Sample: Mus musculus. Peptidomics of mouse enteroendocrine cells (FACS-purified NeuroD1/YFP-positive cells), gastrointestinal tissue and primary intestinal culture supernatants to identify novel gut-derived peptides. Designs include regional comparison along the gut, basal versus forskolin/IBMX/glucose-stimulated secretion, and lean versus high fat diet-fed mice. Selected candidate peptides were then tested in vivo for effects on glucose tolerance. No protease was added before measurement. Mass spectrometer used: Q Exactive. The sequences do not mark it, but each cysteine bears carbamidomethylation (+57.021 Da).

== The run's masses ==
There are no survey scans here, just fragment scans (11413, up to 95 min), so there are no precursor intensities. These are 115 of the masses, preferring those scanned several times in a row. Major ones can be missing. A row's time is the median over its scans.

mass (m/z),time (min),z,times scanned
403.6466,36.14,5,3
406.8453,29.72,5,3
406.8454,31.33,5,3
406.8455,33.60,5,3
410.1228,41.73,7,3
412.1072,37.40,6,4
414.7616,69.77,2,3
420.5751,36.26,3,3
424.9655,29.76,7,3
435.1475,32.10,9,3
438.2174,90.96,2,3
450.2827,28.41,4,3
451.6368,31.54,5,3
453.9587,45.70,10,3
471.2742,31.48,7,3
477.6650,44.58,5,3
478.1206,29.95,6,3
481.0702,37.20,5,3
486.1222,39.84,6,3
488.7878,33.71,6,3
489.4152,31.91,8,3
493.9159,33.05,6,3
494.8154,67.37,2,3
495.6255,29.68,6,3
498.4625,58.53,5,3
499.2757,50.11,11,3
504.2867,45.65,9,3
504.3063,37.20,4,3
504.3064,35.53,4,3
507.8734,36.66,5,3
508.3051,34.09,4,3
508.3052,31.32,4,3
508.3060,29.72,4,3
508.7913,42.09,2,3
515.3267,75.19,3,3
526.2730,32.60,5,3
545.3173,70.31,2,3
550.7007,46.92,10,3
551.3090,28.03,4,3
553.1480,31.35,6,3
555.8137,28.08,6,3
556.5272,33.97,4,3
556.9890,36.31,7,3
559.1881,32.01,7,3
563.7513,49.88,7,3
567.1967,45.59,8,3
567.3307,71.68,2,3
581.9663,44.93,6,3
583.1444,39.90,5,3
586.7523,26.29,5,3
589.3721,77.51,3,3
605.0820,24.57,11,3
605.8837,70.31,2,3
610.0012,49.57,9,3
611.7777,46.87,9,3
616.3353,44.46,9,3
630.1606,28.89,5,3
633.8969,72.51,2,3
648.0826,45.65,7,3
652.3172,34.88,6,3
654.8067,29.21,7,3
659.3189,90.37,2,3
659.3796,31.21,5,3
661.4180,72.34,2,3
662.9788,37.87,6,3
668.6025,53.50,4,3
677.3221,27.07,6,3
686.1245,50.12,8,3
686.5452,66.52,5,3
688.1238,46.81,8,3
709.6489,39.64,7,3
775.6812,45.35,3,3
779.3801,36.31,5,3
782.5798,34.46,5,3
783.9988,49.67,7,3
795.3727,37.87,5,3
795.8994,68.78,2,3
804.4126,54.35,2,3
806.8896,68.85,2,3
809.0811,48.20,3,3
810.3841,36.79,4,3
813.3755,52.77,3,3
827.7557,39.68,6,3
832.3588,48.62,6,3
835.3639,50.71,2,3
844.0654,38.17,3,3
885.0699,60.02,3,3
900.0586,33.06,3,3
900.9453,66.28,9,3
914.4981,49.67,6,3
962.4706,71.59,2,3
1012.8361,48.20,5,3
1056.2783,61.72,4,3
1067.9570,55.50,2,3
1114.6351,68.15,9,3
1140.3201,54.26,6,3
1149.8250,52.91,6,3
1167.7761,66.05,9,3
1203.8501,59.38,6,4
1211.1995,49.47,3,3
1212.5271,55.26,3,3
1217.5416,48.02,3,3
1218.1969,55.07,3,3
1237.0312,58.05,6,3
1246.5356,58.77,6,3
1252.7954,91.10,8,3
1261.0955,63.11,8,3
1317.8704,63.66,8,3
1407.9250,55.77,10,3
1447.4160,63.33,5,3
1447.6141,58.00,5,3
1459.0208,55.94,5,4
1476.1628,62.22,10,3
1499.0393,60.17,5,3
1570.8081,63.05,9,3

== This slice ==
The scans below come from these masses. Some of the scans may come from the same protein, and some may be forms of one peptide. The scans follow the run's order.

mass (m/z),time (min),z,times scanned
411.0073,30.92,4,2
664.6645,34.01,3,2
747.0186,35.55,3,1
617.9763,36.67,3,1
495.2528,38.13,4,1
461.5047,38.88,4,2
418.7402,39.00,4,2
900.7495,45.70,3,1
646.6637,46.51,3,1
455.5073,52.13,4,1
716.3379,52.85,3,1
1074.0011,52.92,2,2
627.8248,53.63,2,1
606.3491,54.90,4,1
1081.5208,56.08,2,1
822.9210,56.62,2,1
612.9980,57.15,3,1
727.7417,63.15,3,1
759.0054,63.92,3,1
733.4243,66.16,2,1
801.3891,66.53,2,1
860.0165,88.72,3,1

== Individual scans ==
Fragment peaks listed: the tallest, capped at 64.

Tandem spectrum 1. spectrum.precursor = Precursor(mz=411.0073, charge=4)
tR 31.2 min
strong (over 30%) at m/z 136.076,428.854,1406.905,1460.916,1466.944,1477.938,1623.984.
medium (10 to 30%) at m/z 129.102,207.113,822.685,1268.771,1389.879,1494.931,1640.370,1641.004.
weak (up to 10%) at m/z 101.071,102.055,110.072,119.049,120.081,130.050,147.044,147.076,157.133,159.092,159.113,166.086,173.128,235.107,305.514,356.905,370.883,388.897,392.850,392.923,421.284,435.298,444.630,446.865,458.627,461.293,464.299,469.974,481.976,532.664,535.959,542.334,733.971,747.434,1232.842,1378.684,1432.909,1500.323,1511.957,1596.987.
Call: YAPRLRINKRILQ
P(correct): 80%
From: Ezrin (Ezr, P26040), if the peptide is right
Labelled peaks: 101.071 = imm(Q) | 130.050 = y(1)-NH3+ | 136.076 = imm(Y) | 147.076 = y(1)+ | 207.113 = a(2)+ | 235.107 = b(2)+ | 461.293 = b(11)+++ | 1268.771 = b(10)+ | 1389.879 = y(11)-NH3+ | 1406.905 = y(11)+ | 1460.916 = y(12)-NH3+ | 1466.944 = a(12)+ | 1477.938 = y(12)+ | 1494.931 = b(12)+ | 1641.004 = p+

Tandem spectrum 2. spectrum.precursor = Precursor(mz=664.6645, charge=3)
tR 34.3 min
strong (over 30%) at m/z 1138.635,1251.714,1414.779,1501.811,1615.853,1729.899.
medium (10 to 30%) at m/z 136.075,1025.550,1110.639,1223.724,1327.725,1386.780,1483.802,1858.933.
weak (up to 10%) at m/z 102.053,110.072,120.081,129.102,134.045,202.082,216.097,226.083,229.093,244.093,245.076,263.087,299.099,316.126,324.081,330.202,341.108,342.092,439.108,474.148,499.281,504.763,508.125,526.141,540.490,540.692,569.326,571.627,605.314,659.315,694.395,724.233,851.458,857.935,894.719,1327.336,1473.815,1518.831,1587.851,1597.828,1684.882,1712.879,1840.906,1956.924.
Call: IRTSRPENAIIYSNNED
P(correct): 99%
From: Transketolase (Tkt, P40142)
Labelled peaks: 102.053 = imm(E) | 134.045 = y(1)+ | 136.075 = imm(Y) | 202.082 = SN internal | 216.097 = EN-CO internal | 226.083 = EN-H2O internal | 229.093 = NN internal | 244.093 = EN internal | 245.076 = y(2)-H2O+ | 263.087 = y(2)+ | 316.126 = SNN internal | 474.148 = y(4)-NH3+ | 504.763 = b(9)-NH3++ | 694.395 = b(6)-NH3+ | 1025.550 = b(9)+ | 1110.639 = a(10)+ | 1138.635 = b(10)+ | 1223.724 = a(11)+ | 1251.714 = b(11)+ | 1386.780 = a(12)+ | 1414.779 = b(12)+ | 1473.815 = a(13)+ | 1483.802 = b(13)-H2O+ | 1501.811 = b(13)+ | 1587.851 = a(14)+ | 1615.853 = b(14)+ | 1712.879 = b(15)-NH3+ | 1729.899 = b(15)+ | 1858.933 = b(16)+

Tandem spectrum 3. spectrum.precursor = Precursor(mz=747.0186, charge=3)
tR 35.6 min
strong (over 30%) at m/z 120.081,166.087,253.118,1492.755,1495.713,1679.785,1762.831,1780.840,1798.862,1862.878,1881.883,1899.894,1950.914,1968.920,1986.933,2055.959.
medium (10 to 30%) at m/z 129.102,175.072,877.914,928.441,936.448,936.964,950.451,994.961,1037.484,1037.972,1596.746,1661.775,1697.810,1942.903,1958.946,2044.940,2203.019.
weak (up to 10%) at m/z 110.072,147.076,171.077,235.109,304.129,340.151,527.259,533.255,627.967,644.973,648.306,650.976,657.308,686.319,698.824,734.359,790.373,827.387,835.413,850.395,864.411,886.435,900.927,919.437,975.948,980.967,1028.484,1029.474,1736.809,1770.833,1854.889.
Call: [Acetyl]-MEEQQRARSHTVTTTTSSF
P(correct): 99%
From: CKLF-like MARVEL transmembrane domain-containing protein 8 (Cmtm8, Q9CZR4)
Labelled peaks: 110.072 = imm(H) | 120.081 = imm(F) | 147.076 = SS-CO internal | 166.087 = y(1)+ | 175.072 = SS internal | 235.109 = y(2)-H2O+ | 253.118 = y(2)+ | 340.151 = y(3)+ | 648.306 = b(10)++ | 698.824 = b(11)++ | 790.373 = b(13)-NH3++ | 950.451 = b(16)++ | 1028.484 = b(18)-H2O++ | 1037.484 = b(18)++ | 1495.713 = b(12)+ | 1596.746 = b(13)+ | 1679.785 = b(14)-H2O+ | 1697.810 = b(14)+ | 1780.840 = b(15)-H2O+ | 1798.862 = b(15)+ | 1881.883 = b(16)-H2O+ | 1899.894 = b(16)+ | 1958.946 = a(17)+ | 1968.920 = b(17)-H2O+ | 1986.933 = b(17)+ | 2055.959 = b(18)-H2O+

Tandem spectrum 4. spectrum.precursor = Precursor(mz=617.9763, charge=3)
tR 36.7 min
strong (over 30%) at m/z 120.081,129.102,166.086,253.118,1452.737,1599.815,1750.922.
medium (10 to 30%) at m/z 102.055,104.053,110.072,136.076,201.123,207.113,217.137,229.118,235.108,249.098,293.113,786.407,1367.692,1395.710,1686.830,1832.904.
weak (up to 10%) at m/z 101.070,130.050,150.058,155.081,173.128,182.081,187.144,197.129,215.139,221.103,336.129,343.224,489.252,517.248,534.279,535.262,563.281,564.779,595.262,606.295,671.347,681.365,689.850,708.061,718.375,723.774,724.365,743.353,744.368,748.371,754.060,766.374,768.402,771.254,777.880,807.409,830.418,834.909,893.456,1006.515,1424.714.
Call: [Gln->pyro-Glu]-QHSKAAHKQEPGLGFSF
P(correct): 99%
From: Medium-chain specific acyl-CoA dehydrogenase, mitochondrial (Acadm, P45952)
Labelled peaks: 101.070 = imm(Q) | 102.055 = imm(E) | 110.072 = imm(H) | 120.081 = imm(F) | 155.081 = PG internal | 166.086 = y(1)+ | 221.103 = a(2)+ | 235.108 = y(2)-H2O+ | 249.098 = b(2)+ | 253.118 = y(2)+ | 336.129 = b(3)+ | 517.248 = b(5)-H2O+ | 535.262 = b(5)+ | 564.779 = b(10)++ | 606.295 = b(6)+ | 689.850 = b(13)-NH3++ | 724.365 = y(7)+ | 743.353 = b(7)+ | 834.909 = b(16)-H2O++ | 1395.710 = b(13)+ | 1452.737 = b(14)+ | 1599.815 = b(15)+ | 1686.830 = b(16)+

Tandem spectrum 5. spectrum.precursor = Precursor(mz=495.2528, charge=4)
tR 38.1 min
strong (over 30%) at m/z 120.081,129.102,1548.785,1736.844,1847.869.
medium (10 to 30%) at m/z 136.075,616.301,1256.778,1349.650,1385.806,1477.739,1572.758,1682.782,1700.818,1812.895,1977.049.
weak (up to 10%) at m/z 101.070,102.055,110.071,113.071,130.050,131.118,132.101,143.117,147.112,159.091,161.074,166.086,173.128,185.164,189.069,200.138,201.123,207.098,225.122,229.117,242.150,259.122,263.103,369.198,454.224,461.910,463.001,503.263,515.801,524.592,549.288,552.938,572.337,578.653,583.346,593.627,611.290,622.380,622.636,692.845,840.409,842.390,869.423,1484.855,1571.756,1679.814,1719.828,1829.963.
Call: IQGMAKENMRRFHVNF
P(correct): 90%
From: Galectin-4 (Lgals4, Q8K419)
Labelled peaks: 101.070 = imm(Q) | 102.055 = imm(E) | 110.071 = imm(H) | 120.081 = imm(F) | 161.074 = GM-CO internal | 166.086 = y(1)+ | 189.069 = GM internal | 200.138 = AK internal | 225.122 = b(2)-NH3+ | 242.150 = b(2)+ | 263.103 = y(2)-NH3+ | 840.409 = y(13)++ | 1349.650 = y(10)+ | 1477.739 = y(11)+ | 1548.785 = y(12)+ | 1679.814 = y(13)+ | 1719.828 = y(14)-NH3+ | 1736.844 = y(14)+ | 1812.895 = b(15)+ | 1847.869 = y(15)-NH3+

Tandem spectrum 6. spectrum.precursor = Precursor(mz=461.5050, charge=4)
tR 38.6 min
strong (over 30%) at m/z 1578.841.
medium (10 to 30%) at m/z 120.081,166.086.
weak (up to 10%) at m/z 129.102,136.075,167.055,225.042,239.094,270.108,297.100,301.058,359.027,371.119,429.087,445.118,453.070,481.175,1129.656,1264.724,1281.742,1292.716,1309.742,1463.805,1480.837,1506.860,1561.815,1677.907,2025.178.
Call: LLRRPPGREAYPGDVF
P(correct): 90%
From: ATP synthase F(1) complex subunit alpha, mitochondrial (Atp5f1a, Q03265)
Labelled peaks: 120.081 = imm(F) | 136.075 = imm(Y) | 166.086 = y(1)+ | 270.108 = PGD internal | 1129.656 = b(10)-NH3+ | 1281.742 = a(11)+ | 1292.716 = b(11)-NH3+ | 1309.742 = b(11)+ | 1463.805 = b(13)+ | 1561.815 = b(14)-NH3+ | 1578.841 = b(14)+ | 1677.907 = b(15)+

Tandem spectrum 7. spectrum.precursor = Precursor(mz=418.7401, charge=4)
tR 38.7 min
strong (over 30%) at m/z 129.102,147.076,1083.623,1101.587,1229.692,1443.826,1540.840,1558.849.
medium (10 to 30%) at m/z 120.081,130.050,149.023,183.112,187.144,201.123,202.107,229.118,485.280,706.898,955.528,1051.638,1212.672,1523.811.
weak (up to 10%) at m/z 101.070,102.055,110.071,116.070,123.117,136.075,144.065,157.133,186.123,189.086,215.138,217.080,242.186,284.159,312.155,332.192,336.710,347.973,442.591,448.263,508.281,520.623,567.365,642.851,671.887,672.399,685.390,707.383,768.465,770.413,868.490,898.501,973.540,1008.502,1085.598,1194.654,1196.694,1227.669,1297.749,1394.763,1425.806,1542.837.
Call: LDTIKSNLDRALGKQ
P(correct): 99%
From: Isocitrate dehydrogenase [NADP], mitochondrial (Idh2, P54071)
Labelled peaks: 101.070 = imm(Q) | 130.050 = y(1)-NH3+ | 147.076 = y(1)+ | 186.123 = GK internal | 187.144 = TI-CO internal | 189.086 = DT-CO internal | 201.123 = a(2)+ | 215.138 = TI internal | 217.080 = DT internal | 229.118 = b(2)+ | 242.186 = IK internal | 312.155 = b(3)-H2O+ | 332.192 = y(3)+ | 336.710 = y(6)++ | 448.263 = y(12)+++ | 671.887 = y(12)++ | 770.413 = y(7)-NH3+ | 1212.672 = y(11)-NH3+ | 1227.669 = b(11)+ | 1229.692 = y(11)+ | 1425.806 = y(13)-H2O+ | 1443.826 = y(13)+ | 1540.840 = y(14)-H2O+ | 1558.849 = y(14)+

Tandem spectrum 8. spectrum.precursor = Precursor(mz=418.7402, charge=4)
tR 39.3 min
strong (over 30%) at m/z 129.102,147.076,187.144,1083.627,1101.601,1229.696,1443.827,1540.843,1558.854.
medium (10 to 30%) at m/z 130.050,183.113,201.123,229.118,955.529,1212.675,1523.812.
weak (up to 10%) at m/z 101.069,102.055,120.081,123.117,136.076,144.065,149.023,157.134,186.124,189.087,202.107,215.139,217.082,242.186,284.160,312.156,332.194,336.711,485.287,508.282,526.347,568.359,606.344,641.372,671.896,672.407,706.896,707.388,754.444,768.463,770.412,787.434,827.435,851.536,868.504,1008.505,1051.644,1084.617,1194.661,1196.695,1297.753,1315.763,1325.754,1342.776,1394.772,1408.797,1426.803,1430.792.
The same precursor as scan 7. The peaks in common include that scan's b(2)+, y(1)+, y(3)+, y(6)++, y(11)+, y(12)++, y(13)+ and y(14)+.
Call: LDTIKSNLDRALGKQ
P(correct): 99%
From: Isocitrate dehydrogenase [NADP], mitochondrial (Idh2, P54071)
Labelled peaks: 101.069 = imm(Q) | 130.050 = y(1)-NH3+ | 147.076 = y(1)+ | 186.124 = GK internal | 187.144 = TI-CO internal | 189.087 = DT-CO internal | 201.123 = a(2)+ | 215.139 = TI internal | 217.082 = DT internal | 229.118 = b(2)+ | 242.186 = IK internal | 312.156 = b(3)-H2O+ | 332.194 = y(3)+ | 336.711 = y(6)++ | 606.344 = y(11)-H2O++ | 671.896 = y(12)++ | 770.412 = y(7)-NH3+ | 787.434 = y(7)+ | 1101.601 = y(10)+ | 1212.675 = y(11)-NH3+ | 1229.696 = y(11)+ | 1325.754 = y(12)-NH3+ | 1342.776 = y(12)+ | 1426.803 = y(13)-NH3+ | 1443.827 = y(13)+ | 1540.843 = y(14)-H2O+ | 1558.854 = y(14)+

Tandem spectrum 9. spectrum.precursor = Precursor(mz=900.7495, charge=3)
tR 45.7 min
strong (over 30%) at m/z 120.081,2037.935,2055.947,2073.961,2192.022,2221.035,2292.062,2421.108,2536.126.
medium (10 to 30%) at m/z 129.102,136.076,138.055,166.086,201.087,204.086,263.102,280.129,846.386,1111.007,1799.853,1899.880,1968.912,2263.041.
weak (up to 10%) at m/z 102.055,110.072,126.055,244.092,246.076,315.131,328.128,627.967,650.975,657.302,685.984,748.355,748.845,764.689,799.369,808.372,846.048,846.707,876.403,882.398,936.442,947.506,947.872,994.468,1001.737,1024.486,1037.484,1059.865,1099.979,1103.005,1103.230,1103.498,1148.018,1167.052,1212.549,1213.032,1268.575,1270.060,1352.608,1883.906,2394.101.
Against scan 3, this peptide measures about 461.19 Da heavier. The peaks in common include scan 3's b(16)+, b(18)++ and y(1)+.
Call: [Acetyl]-MEEQQRARSHTVTTTTSSFAENF
P(correct): 90%
From: CKLF-like MARVEL transmembrane domain-containing protein 8 (Cmtm8, Q9CZR4)
Labelled peaks: 102.055 = imm(E) | 110.072 = imm(H) | 120.081 = imm(F) | 166.086 = y(1)+ | 201.087 = AE internal | 244.092 = EN internal | 263.102 = y(2)-NH3+ | 280.129 = y(2)+ | 315.131 = AEN internal | 748.355 = b(12)++ | 1037.484 = b(18)++ | 1111.007 = b(19)++ | 1899.880 = b(16)+ | 1968.912 = b(17)-H2O+ | 2055.947 = b(18)-H2O+ | 2073.961 = b(18)+ | 2221.035 = b(19)+ | 2292.062 = b(20)+ | 2421.108 = b(21)+

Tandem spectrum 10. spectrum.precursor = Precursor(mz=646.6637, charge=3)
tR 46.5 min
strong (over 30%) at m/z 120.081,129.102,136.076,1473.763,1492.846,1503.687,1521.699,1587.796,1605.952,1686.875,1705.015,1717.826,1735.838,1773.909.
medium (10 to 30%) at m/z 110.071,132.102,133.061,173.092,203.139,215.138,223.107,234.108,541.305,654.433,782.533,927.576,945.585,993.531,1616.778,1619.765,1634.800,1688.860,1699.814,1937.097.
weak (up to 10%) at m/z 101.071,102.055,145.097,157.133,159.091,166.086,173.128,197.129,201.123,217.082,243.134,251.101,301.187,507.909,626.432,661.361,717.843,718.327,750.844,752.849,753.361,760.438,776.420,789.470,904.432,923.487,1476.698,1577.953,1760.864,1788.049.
Call: LERAAKMNDSFGGGSLTAL
P(correct): 90%
From: ATP synthase F(1) complex subunit alpha, mitochondrial (Atp5f1a, Q03265)
Labelled peaks: 102.055 = imm(E) | 120.081 = imm(F) | 132.102 = y(1)+ | 203.139 = y(2)+ | 215.138 = a(2)+ | 243.134 = b(2)+ | 541.305 = b(5)+ | 717.843 = b(14)++ | 752.849 = b(15)-NH3++ | 904.432 = y(18)-NH3++ | 1503.687 = b(15)-H2O+ | 1521.699 = b(15)+ | 1616.778 = b(16)-H2O+ | 1634.800 = b(16)+ | 1717.826 = b(17)-H2O+ | 1735.838 = b(17)+

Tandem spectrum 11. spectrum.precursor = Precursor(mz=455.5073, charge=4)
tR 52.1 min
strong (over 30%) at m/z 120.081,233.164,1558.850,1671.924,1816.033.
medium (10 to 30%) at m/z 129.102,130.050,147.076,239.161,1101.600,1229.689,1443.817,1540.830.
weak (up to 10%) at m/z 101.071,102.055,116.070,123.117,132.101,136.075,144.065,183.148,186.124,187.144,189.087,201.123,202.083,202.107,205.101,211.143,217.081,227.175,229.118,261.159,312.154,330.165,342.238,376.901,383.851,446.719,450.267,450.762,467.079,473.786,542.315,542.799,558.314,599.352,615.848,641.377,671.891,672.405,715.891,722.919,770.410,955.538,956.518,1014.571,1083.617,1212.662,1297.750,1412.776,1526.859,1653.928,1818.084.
Against scan 8, the neutral mass is about 147.07 Da heavier. Shared peaks include that scan's y(1)+, y(10)+, y(11)+, y(12)++, y(13)+ and y(14)+.
Call: FLDTIKSNLDRALGKQ
P(correct): 99%
From: Isocitrate dehydrogenase [NADP], mitochondrial (Idh2, P54071)
Labelled peaks: 101.071 = imm(Q) | 120.081 = imm(F) | 130.050 = y(1)-NH3+ | 147.076 = y(1)+ | 186.124 = GK internal | 189.087 = DT-CO internal | 201.123 = LD-CO internal | 202.083 = SN internal | 217.081 = DT internal | 229.118 = LD internal | 233.164 = a(2)+ | 261.159 = b(2)+ | 312.154 = LDT-H2O internal | 330.165 = LDT internal | 450.762 = y(8)++ | 558.314 = b(15)+++ | 671.891 = y(12)++ | 672.405 = y(6)+ | 770.410 = y(7)-NH3+ | 1014.571 = y(9)+ | 1101.600 = y(10)+ | 1212.662 = y(11)-NH3+ | 1229.689 = y(11)+ | 1443.817 = y(13)+ | 1540.830 = y(14)-H2O+ | 1558.850 = y(14)+ | 1653.928 = y(15)-H2O+ | 1671.924 = y(15)+

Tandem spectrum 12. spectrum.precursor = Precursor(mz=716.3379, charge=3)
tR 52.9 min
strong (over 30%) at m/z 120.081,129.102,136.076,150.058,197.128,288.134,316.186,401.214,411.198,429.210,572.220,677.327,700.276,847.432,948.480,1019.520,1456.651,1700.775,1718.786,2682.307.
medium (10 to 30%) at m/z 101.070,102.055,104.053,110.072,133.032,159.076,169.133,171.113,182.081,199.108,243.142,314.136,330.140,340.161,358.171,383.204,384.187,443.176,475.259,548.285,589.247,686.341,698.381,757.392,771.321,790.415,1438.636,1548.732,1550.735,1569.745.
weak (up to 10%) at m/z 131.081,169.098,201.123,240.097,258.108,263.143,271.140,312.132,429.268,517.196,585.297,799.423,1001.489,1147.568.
Call: ASGGGVPTDEEQATGLEREIM
P(correct): 99%
From: Cytochrome c oxidase subunit 5B, mitochondrial (Cox5b, P19536)
Labelled peaks: 101.070 = imm(Q) | 102.055 = imm(E) | 104.053 = imm(M) | 131.081 = a(2)+ | 150.058 = y(1)+ | 159.076 = b(2)+ | 169.133 = VP-CO internal | 171.113 = GL internal | 197.128 = VP internal | 199.108 = PT internal | 240.097 = EQ-H2O internal | 258.108 = EQ internal | 263.143 = y(2)+ | 271.140 = GGGV internal | 312.132 = b(5)-H2O+ | 314.136 = PTD internal | 330.140 = b(5)+ | 358.171 = QATG internal | 401.214 = a(6)+ | 411.198 = b(6)-H2O+ | 429.210 = b(6)+ | 443.176 = PTDE internal | 548.285 = y(4)+ | 572.220 = PTDEE internal | 677.327 = y(5)+ | 700.276 = PTDEEQ internal | 790.415 = y(6)+ | 847.432 = y(7)+ | 948.480 = y(8)+ | 1019.520 = y(9)+ | 1147.568 = y(10)+ | 1700.775 = y(15)-H2O+ | 1718.786 = y(15)+

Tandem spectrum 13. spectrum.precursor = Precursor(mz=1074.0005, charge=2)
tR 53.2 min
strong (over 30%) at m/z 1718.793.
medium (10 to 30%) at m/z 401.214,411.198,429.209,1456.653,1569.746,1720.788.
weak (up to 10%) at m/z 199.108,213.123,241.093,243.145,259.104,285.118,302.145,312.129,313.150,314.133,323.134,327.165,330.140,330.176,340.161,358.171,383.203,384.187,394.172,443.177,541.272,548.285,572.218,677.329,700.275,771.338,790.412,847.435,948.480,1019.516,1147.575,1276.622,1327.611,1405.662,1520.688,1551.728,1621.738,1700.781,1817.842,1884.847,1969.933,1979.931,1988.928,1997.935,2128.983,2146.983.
Same neutral mass as scan 12, in a different charge state and at about the same time. Shared peaks include scan 12's y(4)+, y(5)+, y(6)+, y(7)+, y(8)+, y(9)+, y(10)+ and y(15)+.
Call: ASGGGVPTDEEQATGLEREIM
P(correct): 99%
From: Cytochrome c oxidase subunit 5B, mitochondrial (Cox5b, P19536)
Labelled peaks: 199.108 = PT internal | 259.104 = SGGG internal | 302.145 = a(5)+ | 312.129 = b(5)-H2O+ | 314.133 = PTD internal | 330.140 = b(5)+ | 358.171 = QATG internal | 401.214 = a(6)+ | 411.198 = b(6)-H2O+ | 429.209 = b(6)+ | 443.177 = PTDE internal | 548.285 = y(4)+ | 572.218 = PTDEE internal | 677.329 = y(5)+ | 700.275 = PTDEEQ internal | 790.412 = y(6)+ | 847.435 = y(7)+ | 948.480 = y(8)+ | 1019.516 = y(9)+ | 1147.575 = y(10)+ | 1276.622 = y(11)+ | 1405.662 = y(12)+ | 1520.688 = y(13)+ | 1621.738 = y(14)+ | 1700.781 = y(15)-H2O+ | 1718.793 = y(15)+ | 1817.842 = y(16)+ | 1884.847 = b(19)+ | 1969.933 = a(20)+ | 1979.931 = b(20)-H2O+ | 1988.928 = y(19)+ | 1997.935 = b(20)+ | 2146.983 = p+

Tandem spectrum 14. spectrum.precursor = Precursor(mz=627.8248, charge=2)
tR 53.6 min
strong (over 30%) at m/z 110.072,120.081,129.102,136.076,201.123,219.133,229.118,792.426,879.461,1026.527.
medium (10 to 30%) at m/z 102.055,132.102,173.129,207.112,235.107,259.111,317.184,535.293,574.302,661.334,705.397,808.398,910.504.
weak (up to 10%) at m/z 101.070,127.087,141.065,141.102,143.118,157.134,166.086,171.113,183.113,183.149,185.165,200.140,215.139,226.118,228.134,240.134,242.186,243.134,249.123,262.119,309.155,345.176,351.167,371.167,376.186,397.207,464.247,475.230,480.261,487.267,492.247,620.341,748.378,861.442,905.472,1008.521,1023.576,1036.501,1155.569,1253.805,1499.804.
Call: VEFSSGLKGMSL
P(correct): 99%
From: ATP synthase F(1) complex subunit alpha, mitochondrial (Atp5f1a, Q03265)
Labelled peaks: 102.055 = imm(E) | 120.081 = imm(F) | 132.102 = y(1)+ | 143.118 = GL-CO internal | 171.113 = GL internal | 201.123 = a(2)+ | 207.112 = FS-CO internal | 219.133 = y(2)+ | 229.118 = b(2)+ | 235.107 = FS internal | 242.186 = LK internal | 345.176 = SSGL internal | 376.186 = b(3)+ | 535.293 = y(5)+ | 705.397 = y(7)+ | 792.426 = y(8)+ | 861.442 = y(9)-H2O+ | 879.461 = y(9)+ | 905.472 = b(9)+ | 1008.521 = y(10)-H2O+ | 1026.527 = y(10)+ | 1155.569 = y(11)+

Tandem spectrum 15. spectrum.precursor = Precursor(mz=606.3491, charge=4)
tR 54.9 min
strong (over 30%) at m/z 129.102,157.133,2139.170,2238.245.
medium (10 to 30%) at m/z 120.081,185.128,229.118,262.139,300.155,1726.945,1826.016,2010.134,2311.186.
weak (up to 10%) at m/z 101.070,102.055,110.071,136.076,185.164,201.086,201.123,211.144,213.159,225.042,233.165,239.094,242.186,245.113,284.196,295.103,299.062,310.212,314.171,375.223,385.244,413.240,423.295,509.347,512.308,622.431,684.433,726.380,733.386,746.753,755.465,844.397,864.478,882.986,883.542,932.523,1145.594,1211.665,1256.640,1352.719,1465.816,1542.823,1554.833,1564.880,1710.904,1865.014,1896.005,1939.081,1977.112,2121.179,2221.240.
Call: AIVEALVGKDMANQVKAPLVLKD
P(correct): 90%
From: Parkinson disease protein 7 homolog (Park7, Q99LX0)
Labelled peaks: 101.070 = imm(Q) | 102.055 = imm(E) | 157.133 = a(2)+ | 185.128 = b(2)+ | 185.164 = IV-CO internal | 201.086 = EA internal | 201.123 = VE-CO internal | 211.144 = PL internal | 213.159 = IV internal | 229.118 = VE internal | 242.186 = LK internal | 245.113 = y(2)-NH3+ | 262.139 = y(2)+ | 284.196 = b(3)+ | 300.155 = VEA internal | 310.212 = PLV internal | 314.171 = EAL internal | 375.223 = y(3)+ | 385.244 = a(4)+ | 413.240 = b(4)+ | 423.295 = PLVL internal | 684.433 = y(6)+ | 746.753 = y(21)+++ | 755.465 = y(7)+ | 1726.945 = y(16)+ | 1826.016 = y(17)+ | 2010.134 = y(19)+ | 2121.179 = y(20)-H2O+ | 2139.170 = y(20)+ | 2221.240 = y(21)-NH3+ | 2238.245 = y(21)+

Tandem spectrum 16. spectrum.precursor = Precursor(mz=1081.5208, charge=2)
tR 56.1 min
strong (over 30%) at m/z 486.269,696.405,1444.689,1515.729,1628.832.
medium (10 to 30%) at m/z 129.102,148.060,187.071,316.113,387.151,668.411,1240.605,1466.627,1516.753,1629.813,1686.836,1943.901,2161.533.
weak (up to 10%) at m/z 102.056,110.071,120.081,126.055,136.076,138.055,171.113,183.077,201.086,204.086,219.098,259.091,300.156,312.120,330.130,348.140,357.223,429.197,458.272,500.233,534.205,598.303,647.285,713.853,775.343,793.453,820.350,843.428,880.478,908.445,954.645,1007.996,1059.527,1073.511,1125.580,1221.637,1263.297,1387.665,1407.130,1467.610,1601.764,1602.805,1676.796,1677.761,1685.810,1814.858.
Call: RSLEPLPSSGTDFGALGEEAE
P(correct): 99%
From: Sorting and assembly machinery component 50 homolog (Samm50, Q8BGH2)
Labelled peaks: 102.056 = imm(E) | 120.081 = imm(F) | 148.060 = y(1)+ | 171.113 = LG internal | 187.071 = GE internal | 201.086 = y(2)-H2O+ | 219.098 = y(2)+ | 259.091 = EE internal | 300.156 = LGE internal | 316.113 = GEE internal | 330.130 = y(3)-H2O+ | 348.140 = y(3)+ | 357.223 = b(3)+ | 387.151 = GEEA internal | 429.197 = LGEE internal | 458.272 = a(4)+ | 486.269 = b(4)+ | 534.205 = y(5)+ | 647.285 = y(6)+ | 668.411 = a(6)+ | 696.405 = b(6)+ | 713.853 = b(14)-H2O++ | 775.343 = y(8)+ | 793.453 = b(7)+ | 843.428 = b(17)++ | 880.478 = b(8)+ | 1007.996 = b(20)++ | 1125.580 = b(11)+ | 1240.605 = b(12)+ | 1387.665 = b(13)+ | 1444.689 = b(14)+ | 1466.627 = y(15)+ | 1515.729 = b(15)+ | 1628.832 = b(16)+ | 1676.796 = y(17)+ | 1814.858 = b(18)+ | 1943.901 = b(19)+

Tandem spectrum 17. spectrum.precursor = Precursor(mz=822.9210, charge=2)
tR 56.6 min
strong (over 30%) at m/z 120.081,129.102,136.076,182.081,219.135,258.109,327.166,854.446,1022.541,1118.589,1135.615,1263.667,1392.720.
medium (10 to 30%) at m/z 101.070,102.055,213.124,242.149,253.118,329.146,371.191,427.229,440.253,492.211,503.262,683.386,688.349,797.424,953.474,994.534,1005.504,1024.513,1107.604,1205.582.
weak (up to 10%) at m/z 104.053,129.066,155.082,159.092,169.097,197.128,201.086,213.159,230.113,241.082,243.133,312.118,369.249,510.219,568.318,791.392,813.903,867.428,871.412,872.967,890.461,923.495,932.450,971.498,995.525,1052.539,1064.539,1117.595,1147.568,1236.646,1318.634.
Call: [Acetyl]-AVNLSRNGPALQEAY
P(correct): 99%
From: Drebrin-like protein (Dbnl, Q62418)
Labelled peaks: 101.070 = imm(Q) | 102.055 = imm(E) | 136.076 = imm(Y) | 155.082 = GP internal | 169.097 = PA internal | 182.081 = y(1)+ | 201.086 = EA internal | 213.124 = b(2)+ | 230.113 = QE-CO internal | 242.149 = LQ internal | 253.118 = y(2)+ | 258.109 = QE internal | 327.166 = b(3)+ | 329.146 = QEA internal | 371.191 = LQE internal | 440.253 = b(4)+ | 492.211 = y(4)-H2O+ | 503.262 = b(10)-NH3++ | 510.219 = y(4)+ | 568.318 = b(11)++ | 683.386 = b(6)+ | 688.349 = b(13)-NH3++ | 791.392 = y(7)+ | 797.424 = b(7)+ | 813.903 = p-H2O++ | 854.446 = b(8)+ | 1005.504 = b(10)-NH3+ | 1022.541 = b(10)+ | 1117.595 = b(11)-H2O+ | 1118.589 = b(11)-NH3+ | 1135.615 = b(11)+ | 1205.582 = y(11)+ | 1263.667 = b(12)+ | 1392.720 = b(13)+

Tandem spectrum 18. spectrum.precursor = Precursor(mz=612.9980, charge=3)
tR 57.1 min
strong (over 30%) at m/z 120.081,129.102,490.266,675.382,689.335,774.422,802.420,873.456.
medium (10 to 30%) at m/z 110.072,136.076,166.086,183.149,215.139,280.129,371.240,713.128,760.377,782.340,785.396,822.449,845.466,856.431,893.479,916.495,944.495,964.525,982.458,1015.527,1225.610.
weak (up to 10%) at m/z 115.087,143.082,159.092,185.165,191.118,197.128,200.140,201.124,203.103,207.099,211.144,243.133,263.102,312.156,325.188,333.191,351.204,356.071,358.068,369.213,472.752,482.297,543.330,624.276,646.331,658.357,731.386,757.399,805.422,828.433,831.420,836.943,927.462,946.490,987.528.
Call: AFREANLAAAFGKPINF
P(correct): 99%
From: Dihydrolipoyl dehydrogenase, mitochondrial (Dld, O08749)
Labelled peaks: 115.087 = AA-CO internal | 120.081 = imm(F) | 143.082 = AA internal | 166.086 = y(1)+ | 183.149 = PI-CO internal | 191.118 = a(2)+ | 211.144 = PI internal | 263.102 = y(2)-NH3+ | 280.129 = y(2)+ | 325.188 = PIN internal | 333.191 = FGK internal | 472.752 = b(9)++ | 490.266 = y(4)+ | 658.357 = y(6)-NH3+ | 675.382 = y(6)+ | 689.335 = b(6)+ | 774.422 = a(7)+ | 785.396 = b(7)-NH3+ | 802.420 = b(7)+ | 805.422 = y(7)-NH3+ | 822.449 = y(7)+ | 845.466 = a(8)+ | 856.431 = b(8)-NH3+ | 873.456 = b(8)+ | 893.479 = y(8)+ | 916.495 = a(9)+ | 927.462 = b(9)-NH3+ | 944.495 = b(9)+ | 964.525 = y(9)+ | 1015.527 = b(10)+

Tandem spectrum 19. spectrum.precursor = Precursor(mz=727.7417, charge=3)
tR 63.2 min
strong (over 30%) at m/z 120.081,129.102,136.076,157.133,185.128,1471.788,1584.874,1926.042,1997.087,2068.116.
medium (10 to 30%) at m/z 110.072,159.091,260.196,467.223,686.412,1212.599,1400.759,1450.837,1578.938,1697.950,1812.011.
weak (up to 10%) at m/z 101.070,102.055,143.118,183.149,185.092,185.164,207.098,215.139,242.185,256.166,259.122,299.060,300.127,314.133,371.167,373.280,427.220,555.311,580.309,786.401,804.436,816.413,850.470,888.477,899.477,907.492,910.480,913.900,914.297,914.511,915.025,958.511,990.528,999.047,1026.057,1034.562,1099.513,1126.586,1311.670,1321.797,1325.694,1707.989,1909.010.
Call: LAANNLLAGLRGEAMPSELKL
P(correct): 99%
From: Glyoxylate reductase/hydroxypyruvate reductase (Grhpr, Q91Z53)
Labelled peaks: 102.055 = imm(E) | 157.133 = a(2)+ | 185.092 = PS internal | 185.128 = b(2)+ | 242.185 = y(2)-H2O+ | 256.166 = b(3)+ | 260.196 = y(2)+ | 300.127 = ANN internal | 314.133 = PSE internal | 371.167 = AANN internal | 373.280 = y(3)+ | 427.220 = PSEL internal | 467.223 = b(5)-NH3+ | 555.311 = PSELK internal | 580.309 = b(6)-NH3+ | 686.412 = y(6)+ | 888.477 = y(8)+ | 990.528 = y(19)-NH3++ | 999.047 = y(19)++ | 1026.057 = y(20)-NH3++ | 1034.562 = y(20)++ | 1400.759 = y(13)+ | 1471.788 = y(14)+ | 1584.874 = y(15)+ | 1697.950 = y(16)+ | 1812.011 = y(17)+ | 1909.010 = y(18)-NH3+ | 1926.042 = y(18)+ | 1997.087 = y(19)+ | 2068.116 = y(20)+

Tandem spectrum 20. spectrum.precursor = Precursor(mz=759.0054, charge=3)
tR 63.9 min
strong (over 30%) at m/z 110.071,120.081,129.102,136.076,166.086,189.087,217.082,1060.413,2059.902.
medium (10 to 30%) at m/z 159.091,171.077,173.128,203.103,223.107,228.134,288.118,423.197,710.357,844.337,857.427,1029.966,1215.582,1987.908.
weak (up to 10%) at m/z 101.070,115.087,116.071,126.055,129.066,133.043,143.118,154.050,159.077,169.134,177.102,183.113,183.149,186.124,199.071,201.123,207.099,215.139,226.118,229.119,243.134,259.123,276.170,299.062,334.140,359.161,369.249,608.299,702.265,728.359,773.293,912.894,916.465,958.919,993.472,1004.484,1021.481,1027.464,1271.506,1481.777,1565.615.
Call: SEAAADREDDPNFFKMVEGF
P(correct): 99%
From: Glutamate dehydrogenase 1, mitochondrial (Glud1, P26443)
Labelled peaks: 120.081 = imm(F) | 166.086 = y(1)+ | 189.087 = a(2)+ | 199.071 = b(2)-H2O+ | 201.123 = VE-CO internal | 217.082 = b(2)+ | 223.107 = y(2)+ | 229.119 = VE internal | 276.170 = FK internal | 288.118 = b(3)+ | 334.140 = y(3)-H2O+ | 359.161 = b(4)+ | 608.299 = y(10)++ | 710.357 = y(6)+ | 857.427 = y(7)+ | 912.894 = b(16)++ | 958.919 = y(16)++ | 1004.484 = y(8)+ | 1029.966 = y(18)++ | 1060.413 = b(10)+ | 1215.582 = y(10)+ | 1271.506 = b(12)+ | 1987.908 = y(17)+

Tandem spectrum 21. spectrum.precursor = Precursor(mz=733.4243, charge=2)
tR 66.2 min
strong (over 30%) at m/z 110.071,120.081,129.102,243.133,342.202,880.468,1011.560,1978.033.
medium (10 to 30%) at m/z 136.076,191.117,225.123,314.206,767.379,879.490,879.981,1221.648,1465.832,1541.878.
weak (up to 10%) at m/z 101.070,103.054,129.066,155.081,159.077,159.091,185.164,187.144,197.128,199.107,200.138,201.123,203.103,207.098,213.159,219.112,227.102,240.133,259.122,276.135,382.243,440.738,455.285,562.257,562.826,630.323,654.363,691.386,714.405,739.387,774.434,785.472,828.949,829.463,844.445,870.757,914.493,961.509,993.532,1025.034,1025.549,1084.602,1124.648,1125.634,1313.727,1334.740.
Call: [Acetyl]-SLVIPEKFQHIL
P(correct): 99%
From: Small ribosomal subunit protein uS13 (Rps18, P62270)
Labelled peaks: 101.070 = imm(Q) | 110.071 = imm(H) | 120.081 = imm(F) | 185.164 = LV-CO internal | 199.107 = PE-CO internal | 213.159 = LV internal | 225.123 = b(2)-H2O+ | 227.102 = PE internal | 243.133 = b(2)+ | 276.135 = FQ internal | 314.206 = a(3)+ | 342.202 = b(3)+ | 382.243 = y(3)+ | 455.285 = b(4)+ | 562.826 = y(9)++ | 630.323 = PEKFQ internal | 767.379 = PEKFQH internal | 785.472 = y(6)+ | 1011.560 = y(8)+ | 1084.602 = b(9)+ | 1124.648 = y(9)+ | 1221.648 = b(10)+ | 1334.740 = b(11)+ | 1465.832 = p+

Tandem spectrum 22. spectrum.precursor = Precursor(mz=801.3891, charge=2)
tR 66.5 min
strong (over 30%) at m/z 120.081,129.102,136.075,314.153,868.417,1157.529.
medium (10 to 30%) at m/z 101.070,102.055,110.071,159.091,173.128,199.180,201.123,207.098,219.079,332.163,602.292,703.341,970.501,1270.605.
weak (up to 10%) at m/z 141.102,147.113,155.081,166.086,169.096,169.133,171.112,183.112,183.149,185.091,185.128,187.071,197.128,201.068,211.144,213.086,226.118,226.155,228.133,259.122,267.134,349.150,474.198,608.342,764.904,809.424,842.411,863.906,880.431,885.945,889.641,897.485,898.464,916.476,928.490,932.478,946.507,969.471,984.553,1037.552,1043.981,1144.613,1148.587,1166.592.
Call: MSILGMTPGFGDKTF
P(correct): 99%
From: Glutamate dehydrogenase 1, mitochondrial (Glud1, P26443)
Labelled peaks: 120.081 = imm(F) | 166.086 = y(1)+ | 201.068 = b(2)-H2O+ | 219.079 = b(2)+ | 267.134 = y(2)+ | 314.153 = b(3)-H2O+ | 332.163 = b(3)+ | 474.198 = PGFGD internal | 602.292 = PGFGDK internal | 868.417 = y(8)+ | 969.471 = y(9)+ | 1157.529 = y(11)+ | 1270.605 = y(12)+

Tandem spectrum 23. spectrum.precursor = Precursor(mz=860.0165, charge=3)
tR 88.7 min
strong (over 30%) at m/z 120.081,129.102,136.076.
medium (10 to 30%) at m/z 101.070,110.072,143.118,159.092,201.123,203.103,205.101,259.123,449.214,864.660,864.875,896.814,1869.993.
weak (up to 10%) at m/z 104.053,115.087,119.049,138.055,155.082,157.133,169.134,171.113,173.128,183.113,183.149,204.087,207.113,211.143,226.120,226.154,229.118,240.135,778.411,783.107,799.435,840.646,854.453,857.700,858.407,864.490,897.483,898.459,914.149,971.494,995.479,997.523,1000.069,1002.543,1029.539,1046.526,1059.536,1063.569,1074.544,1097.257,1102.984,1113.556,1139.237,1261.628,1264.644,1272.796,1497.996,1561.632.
Call: no reliable match

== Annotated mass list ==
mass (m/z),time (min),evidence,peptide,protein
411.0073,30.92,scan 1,YAPRLRINKRILQ (uncertain),"Ezr, if the peptide is right"
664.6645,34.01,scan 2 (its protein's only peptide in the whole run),IRTSRPENAIIYSNNED,Tkt (rests on one peptide)
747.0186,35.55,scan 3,[Acetyl]-MEEQQRARSHTVTTTTSSF,Cmtm8
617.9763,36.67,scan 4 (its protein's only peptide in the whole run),[Gln->pyro-Glu]-QHSKAAHKQEPGLGFSF,Acadm (rests on one peptide)
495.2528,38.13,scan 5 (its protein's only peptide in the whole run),IQGMAKENMRRFHVNF,Lgals4 (rests on one peptide)
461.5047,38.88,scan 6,LLRRPPGREAYPGDVF,Atp5f1a
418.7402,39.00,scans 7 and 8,LDTIKSNLDRALGKQ,Idh2
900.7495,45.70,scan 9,[Acetyl]-MEEQQRARSHTVTTTTSSFAENF,Cmtm8
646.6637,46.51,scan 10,LERAAKMNDSFGGGSLTAL,Atp5f1a
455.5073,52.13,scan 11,FLDTIKSNLDRALGKQ,Idh2
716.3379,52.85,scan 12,ASGGGVPTDEEQATGLEREIM,Cox5b
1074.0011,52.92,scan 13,ASGGGVPTDEEQATGLEREIM,Cox5b
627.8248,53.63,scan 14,VEFSSGLKGMSL,Atp5f1a
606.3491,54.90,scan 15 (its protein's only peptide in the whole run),AIVEALVGKDMANQVKAPLVLKD,Park7 (rests on one peptide)
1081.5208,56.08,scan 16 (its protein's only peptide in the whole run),RSLEPLPSSGTDFGALGEEAE,Samm50 (rests on one peptide)
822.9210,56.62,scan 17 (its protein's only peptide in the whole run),[Acetyl]-AVNLSRNGPALQEAY,Dbnl (rests on one peptide)
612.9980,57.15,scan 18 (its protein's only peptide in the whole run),AFREANLAAAFGKPINF,Dld (rests on one peptide)
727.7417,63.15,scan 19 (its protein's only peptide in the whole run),LAANNLLAGLRGEAMPSELKL,Grhpr (rests on one peptide)
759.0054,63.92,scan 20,SEAAADREDDPNFFKMVEGF,Glud1
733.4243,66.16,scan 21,[Acetyl]-SLVIPEKFQHIL,Rps18
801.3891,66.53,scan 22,MSILGMTPGFGDKTF,Glud1
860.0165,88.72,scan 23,unlabelled,-

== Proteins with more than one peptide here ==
- Scans 3 and 9: 2 peptides of CKLF-like MARVEL transmembrane domain-containing protein 8 (Cmtm8, Q9CZR4). These scans cover residues 1-23 of its 173 residues.
- Scans 6, 10 and 14: 3 peptides of ATP synthase F(1) complex subunit alpha, mitochondrial (Atp5f1a, Q03265). These scans cover residues 96-107, 327-342 and 349-367 of its 553 residues.
- Scans 7, 8 and 11: 2 peptides of Isocitrate dehydrogenase [NADP], mitochondrial (Idh2, P54071). These scans cover residues 437-452 of its 452 residues.
- Scans 20 and 22: 2 peptides of Glutamate dehydrogenase 1, mitochondrial (Glud1, P26443). These scans cover residues 54-73 and 290-304 of its 558 residues.